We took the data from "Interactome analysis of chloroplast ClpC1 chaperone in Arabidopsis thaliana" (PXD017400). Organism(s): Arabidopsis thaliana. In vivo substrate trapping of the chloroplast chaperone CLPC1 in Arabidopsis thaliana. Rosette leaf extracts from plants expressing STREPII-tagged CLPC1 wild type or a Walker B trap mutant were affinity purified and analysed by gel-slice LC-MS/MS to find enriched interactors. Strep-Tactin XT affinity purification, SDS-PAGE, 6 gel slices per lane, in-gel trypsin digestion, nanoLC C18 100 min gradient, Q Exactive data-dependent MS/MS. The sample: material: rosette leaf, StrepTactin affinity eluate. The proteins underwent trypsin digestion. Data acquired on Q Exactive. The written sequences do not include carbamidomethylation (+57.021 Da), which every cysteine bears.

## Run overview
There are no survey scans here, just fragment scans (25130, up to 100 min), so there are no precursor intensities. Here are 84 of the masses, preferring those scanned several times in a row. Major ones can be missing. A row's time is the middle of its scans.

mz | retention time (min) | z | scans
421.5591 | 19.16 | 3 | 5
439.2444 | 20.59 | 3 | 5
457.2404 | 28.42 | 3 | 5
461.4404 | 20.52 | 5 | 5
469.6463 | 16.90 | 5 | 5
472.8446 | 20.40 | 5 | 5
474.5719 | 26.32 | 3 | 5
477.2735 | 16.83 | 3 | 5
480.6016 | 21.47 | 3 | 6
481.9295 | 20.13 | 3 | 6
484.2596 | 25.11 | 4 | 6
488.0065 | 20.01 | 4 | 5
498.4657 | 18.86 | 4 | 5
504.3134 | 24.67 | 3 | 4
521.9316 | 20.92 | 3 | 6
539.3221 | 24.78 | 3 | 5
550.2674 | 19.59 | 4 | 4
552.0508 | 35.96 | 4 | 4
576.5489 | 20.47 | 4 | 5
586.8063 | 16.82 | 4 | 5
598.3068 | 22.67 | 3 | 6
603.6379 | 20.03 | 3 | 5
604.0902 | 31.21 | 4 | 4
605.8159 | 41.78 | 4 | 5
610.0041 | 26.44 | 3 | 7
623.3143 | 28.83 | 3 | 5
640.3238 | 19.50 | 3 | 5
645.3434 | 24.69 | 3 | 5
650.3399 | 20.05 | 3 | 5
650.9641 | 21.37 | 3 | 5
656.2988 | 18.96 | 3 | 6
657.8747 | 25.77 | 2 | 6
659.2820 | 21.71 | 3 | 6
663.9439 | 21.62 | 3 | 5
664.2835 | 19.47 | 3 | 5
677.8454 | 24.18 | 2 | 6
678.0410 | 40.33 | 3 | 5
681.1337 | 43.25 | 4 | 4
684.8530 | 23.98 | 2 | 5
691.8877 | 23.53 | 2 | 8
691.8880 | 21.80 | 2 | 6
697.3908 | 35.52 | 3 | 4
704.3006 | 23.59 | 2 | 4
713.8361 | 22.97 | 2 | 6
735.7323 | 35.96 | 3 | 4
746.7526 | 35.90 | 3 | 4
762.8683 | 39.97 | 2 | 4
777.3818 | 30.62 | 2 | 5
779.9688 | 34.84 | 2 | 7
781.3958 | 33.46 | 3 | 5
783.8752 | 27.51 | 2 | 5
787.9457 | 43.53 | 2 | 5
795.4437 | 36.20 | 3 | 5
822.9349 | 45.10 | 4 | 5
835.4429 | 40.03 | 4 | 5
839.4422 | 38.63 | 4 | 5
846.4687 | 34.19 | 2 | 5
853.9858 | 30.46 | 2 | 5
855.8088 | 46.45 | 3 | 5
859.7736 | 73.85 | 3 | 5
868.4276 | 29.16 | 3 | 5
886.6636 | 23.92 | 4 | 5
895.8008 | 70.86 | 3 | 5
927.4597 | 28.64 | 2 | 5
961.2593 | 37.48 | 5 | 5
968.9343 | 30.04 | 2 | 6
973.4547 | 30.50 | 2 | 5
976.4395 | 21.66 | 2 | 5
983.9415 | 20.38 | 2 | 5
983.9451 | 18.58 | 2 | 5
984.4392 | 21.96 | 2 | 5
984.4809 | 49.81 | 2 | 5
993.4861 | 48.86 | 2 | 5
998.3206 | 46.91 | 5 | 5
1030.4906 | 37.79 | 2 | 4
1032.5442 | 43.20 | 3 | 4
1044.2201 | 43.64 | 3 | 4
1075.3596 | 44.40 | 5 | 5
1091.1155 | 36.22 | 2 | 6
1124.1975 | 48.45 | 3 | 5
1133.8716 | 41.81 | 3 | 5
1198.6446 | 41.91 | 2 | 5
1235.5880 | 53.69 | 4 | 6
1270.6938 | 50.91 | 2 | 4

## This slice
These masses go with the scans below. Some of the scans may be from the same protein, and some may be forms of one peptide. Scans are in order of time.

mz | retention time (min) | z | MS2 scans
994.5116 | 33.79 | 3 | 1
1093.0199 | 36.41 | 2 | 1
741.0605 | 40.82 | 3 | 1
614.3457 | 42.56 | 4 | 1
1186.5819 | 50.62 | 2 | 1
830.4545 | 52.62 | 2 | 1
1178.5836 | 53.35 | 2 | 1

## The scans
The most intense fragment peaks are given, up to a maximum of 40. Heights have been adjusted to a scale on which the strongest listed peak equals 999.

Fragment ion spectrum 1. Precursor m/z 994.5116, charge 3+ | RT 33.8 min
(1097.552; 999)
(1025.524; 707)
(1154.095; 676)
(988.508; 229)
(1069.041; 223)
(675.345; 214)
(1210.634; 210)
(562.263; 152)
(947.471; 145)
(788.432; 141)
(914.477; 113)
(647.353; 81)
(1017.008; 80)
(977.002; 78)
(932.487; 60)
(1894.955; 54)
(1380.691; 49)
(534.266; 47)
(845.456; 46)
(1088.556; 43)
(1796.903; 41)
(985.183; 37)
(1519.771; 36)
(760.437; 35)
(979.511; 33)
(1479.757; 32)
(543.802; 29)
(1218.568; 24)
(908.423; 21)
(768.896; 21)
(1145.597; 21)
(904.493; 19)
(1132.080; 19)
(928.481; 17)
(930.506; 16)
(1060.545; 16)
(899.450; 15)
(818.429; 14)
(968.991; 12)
Ions assigned:
1218.568	y12
562.263	b5
675.345	b6
818.429	b15(2+)
1097.552	b20(2+)
1154.095	b21(2+)
1210.634	b22(2+)
1088.556	b20-H2O(2+)
1145.597	b21-NH3(2+)
988.508	p-H2O(3+)
Peptide matches:
- VDLSM(ox)LGTCKKVTVSKDDTVILDGAGDK (confidence 90%)
Protein: Chaperonin CPN60, mitochondrial (CPN60, P29197)

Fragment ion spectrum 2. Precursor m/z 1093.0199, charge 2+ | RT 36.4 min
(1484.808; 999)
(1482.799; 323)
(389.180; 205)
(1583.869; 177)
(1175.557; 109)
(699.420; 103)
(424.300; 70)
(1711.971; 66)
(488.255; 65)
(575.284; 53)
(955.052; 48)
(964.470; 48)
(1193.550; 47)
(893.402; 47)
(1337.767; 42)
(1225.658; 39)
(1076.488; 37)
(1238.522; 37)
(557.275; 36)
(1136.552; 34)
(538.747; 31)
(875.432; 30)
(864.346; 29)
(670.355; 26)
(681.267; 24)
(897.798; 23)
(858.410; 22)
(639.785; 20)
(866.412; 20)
Ions assigned: -
Peptide matches: no reliable match

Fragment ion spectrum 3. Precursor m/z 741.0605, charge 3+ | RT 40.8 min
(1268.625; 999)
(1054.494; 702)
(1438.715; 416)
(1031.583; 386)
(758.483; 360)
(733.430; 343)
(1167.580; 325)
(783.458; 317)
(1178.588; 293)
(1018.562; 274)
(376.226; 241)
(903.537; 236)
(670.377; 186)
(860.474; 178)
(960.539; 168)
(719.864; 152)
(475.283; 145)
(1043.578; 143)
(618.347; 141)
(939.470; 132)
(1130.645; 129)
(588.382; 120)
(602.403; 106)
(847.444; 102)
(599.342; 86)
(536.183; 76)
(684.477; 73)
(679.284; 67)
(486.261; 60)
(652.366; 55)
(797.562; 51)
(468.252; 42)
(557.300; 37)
Ions assigned:
733.430	y6
903.537	y8
1018.562	y9
1178.588	y10
1438.715	y12
719.864	y12(2+)
557.300	b5
670.377	b6
783.458	b7
1043.578	b9
652.366	b6-H2O
536.183	int. PYCD
Peptide matches:
- ALEDKILPYCDGIMTQLLK (confidence 90%)
Protein: Importin subunit beta-1 (KPNB1, Q9FJD4)

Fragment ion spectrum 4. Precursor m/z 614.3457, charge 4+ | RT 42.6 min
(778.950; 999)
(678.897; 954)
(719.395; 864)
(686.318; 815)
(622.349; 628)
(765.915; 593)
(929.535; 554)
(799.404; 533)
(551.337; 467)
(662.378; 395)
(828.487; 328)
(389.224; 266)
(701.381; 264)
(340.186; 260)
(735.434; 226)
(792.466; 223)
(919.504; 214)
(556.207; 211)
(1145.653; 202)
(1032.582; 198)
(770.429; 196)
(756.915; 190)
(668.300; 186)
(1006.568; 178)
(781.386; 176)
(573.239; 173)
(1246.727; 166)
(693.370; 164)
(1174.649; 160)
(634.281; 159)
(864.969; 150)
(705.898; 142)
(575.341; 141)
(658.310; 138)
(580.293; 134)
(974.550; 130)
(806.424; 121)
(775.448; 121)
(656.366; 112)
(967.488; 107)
Ions assigned:
551.337	y5
792.466	y7
929.535	y8
622.349	y11(2+)
678.897	y12(2+)
735.434	y13(2+)
778.950	y14(2+)
828.487	y15(2+)
573.239	b4
686.318	b5
799.404	b6
775.448	y7-NH3
770.429	y14-NH3(2+)
556.207	b4-NH3
668.300	b5-H2O
781.386	b6-H2O
967.488	b8-H2O
340.186	int. PEL
Peptide matches:
- QW(diox)PELIVSLLSNIHQLPAHVK (confidence 85%)
Protein: Importin subunit beta-1 (KPNB1, Q9FJD4)

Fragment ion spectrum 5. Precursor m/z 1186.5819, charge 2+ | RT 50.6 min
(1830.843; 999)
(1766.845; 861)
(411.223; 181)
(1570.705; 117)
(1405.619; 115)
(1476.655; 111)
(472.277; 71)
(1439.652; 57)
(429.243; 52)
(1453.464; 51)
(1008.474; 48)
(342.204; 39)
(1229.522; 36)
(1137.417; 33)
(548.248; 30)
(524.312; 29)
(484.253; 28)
Ions assigned:
548.248	y4
1405.619	y11
1476.655	y12
1830.843	y16
342.204	b3
484.253	y4-CH4SO
1766.845	y16-CH4SO
411.223	b4-H2O
524.312	b5-H2O
Peptide matches:
- DILSIPVSAAAFDYVFDM(ox)EPR (confidence 90%)
Protein: Zinc finger BED domain-containing protein DAYSLEEPER (HAT, Q9M2N5)

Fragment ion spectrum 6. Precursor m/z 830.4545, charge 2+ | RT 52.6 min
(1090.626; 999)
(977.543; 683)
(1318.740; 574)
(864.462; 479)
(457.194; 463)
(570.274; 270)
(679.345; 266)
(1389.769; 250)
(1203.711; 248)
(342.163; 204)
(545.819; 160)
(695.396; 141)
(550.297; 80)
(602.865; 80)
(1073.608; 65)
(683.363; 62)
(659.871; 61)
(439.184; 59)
Ions assigned:
977.543	y9
1090.626	y10
545.819	y10(2+)
1203.711	y11
1389.769	y13
695.396	y13(2+)
457.194	b4
570.274	b5
683.363	b6
679.345	b12(2+)
1073.608	y10-NH3
439.184	b4-H2O
Peptide matches:
- (fo)-EIGELIAKAM(ox)EKVGK (confidence 40%)
Protein: Chaperonin CPN60, mitochondrial (CPN60, P29197), if the peptide is right

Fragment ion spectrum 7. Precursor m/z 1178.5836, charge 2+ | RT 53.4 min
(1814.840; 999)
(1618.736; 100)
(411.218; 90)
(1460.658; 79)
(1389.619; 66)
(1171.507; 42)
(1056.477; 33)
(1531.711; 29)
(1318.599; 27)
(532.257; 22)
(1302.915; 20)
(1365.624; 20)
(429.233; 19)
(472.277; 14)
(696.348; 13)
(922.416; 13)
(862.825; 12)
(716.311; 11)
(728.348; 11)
Compared with scan 5, the neutral mass is about 16.00 Da lighter. Shifted by that mass: scan 5's y4 to 532.257, y11 to 1389.619, y12 to 1460.658, y16 to 1814.840.
Ions assigned:
532.257	y4
1056.477	y8
1171.507	y9
1318.599	y10
1389.619	y11
1460.658	y12
1531.711	y13
1618.736	y14
1814.840	y16
429.233	b4
411.218	b4-H2O
Peptide matches:
- DILSIPVSAAAFDYVFDMEPR (confidence 98%)
Protein: Zinc finger BED domain-containing protein DAYSLEEPER (HAT, Q9M2N5)

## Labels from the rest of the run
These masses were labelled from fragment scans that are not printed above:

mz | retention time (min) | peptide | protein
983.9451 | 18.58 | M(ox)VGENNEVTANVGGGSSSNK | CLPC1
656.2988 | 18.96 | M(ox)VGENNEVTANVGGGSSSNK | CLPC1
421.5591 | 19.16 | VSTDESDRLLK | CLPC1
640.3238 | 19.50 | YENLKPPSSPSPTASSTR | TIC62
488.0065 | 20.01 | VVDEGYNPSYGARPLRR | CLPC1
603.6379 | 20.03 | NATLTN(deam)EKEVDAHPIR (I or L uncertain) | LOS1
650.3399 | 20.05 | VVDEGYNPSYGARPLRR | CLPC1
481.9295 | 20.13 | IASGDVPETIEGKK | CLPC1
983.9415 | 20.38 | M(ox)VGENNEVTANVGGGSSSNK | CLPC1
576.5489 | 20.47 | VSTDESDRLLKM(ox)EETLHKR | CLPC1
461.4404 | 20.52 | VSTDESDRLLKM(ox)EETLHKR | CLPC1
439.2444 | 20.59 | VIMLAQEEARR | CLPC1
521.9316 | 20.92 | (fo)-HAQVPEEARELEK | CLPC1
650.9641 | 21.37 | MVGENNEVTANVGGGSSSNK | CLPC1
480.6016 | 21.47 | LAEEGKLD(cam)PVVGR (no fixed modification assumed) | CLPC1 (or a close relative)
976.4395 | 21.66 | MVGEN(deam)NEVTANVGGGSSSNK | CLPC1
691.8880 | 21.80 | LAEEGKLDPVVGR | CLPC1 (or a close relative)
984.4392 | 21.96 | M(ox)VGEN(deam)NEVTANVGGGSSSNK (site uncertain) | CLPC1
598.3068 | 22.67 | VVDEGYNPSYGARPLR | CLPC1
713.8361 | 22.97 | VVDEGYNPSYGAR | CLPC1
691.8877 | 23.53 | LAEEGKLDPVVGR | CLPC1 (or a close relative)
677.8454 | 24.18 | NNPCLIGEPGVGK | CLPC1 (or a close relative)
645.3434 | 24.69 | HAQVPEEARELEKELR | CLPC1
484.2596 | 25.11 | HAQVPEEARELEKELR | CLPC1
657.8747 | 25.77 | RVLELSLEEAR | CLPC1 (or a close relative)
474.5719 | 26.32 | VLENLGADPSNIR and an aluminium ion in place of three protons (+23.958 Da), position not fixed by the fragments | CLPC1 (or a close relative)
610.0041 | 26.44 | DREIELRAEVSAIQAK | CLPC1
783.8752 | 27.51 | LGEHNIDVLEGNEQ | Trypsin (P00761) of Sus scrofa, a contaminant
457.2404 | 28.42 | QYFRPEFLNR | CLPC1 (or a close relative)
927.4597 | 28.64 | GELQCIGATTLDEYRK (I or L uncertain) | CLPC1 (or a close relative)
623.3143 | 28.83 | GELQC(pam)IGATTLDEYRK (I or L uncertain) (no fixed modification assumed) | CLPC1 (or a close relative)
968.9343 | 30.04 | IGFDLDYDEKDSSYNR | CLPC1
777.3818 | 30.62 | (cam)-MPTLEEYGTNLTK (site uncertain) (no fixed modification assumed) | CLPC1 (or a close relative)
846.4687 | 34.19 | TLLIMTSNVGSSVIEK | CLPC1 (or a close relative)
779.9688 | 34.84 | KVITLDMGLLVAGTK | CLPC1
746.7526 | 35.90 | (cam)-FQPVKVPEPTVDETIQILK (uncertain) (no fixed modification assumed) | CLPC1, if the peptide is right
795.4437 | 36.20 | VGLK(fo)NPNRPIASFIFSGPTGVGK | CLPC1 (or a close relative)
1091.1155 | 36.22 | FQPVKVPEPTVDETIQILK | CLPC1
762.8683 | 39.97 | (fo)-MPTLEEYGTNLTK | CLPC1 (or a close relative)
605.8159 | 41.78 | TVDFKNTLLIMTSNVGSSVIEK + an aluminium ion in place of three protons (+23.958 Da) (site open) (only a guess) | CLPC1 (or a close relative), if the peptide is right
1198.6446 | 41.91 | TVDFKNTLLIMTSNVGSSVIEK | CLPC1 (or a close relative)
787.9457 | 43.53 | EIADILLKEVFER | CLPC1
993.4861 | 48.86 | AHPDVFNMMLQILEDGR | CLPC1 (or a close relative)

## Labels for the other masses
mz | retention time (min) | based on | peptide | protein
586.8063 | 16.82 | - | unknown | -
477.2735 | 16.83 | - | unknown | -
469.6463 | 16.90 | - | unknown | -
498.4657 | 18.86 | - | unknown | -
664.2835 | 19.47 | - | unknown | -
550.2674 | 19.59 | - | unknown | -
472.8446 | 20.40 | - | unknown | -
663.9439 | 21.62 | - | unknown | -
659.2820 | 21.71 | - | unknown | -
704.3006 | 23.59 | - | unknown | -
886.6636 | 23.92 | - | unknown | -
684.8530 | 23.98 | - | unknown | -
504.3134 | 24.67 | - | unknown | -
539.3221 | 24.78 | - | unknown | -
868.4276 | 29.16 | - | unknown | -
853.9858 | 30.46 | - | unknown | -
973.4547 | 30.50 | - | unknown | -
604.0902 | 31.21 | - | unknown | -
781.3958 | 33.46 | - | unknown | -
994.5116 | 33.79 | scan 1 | VDLSM(ox)LGTCKKVTVSKDDTVILDGAGDK | CPN60
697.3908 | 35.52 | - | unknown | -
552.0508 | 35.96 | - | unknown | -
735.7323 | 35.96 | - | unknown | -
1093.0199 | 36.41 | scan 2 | unknown | -
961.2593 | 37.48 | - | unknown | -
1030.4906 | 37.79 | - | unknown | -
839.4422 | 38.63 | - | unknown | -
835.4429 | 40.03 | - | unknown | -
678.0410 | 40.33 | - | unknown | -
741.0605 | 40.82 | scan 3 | ALEDKILPYCDGIMTQLLK | KPNB1
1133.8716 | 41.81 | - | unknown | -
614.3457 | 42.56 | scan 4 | QW(diox)PELIVSLLSNIHQLPAHVK | KPNB1
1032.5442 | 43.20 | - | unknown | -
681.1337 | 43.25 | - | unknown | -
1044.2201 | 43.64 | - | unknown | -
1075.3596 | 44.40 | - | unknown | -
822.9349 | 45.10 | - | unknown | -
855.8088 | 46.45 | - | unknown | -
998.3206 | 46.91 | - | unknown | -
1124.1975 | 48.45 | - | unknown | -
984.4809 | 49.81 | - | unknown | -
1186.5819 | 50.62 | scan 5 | DILSIPVSAAAFDYVFDM(ox)EPR | HAT
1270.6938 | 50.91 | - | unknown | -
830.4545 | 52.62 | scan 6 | (fo)-EIGELIAKAM(ox)EKVGK (only a guess) | CPN60, if the peptide is right
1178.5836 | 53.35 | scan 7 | DILSIPVSAAAFDYVFDMEPR | HAT
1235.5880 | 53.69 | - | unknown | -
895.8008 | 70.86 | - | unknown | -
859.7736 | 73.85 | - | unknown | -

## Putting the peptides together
- Scans 3 and 4: 2 peptides of Importin subunit beta-1 (KPNB1, Q9FJD4). These scans cover residues 128-148 and 678-696 of its 870 residues.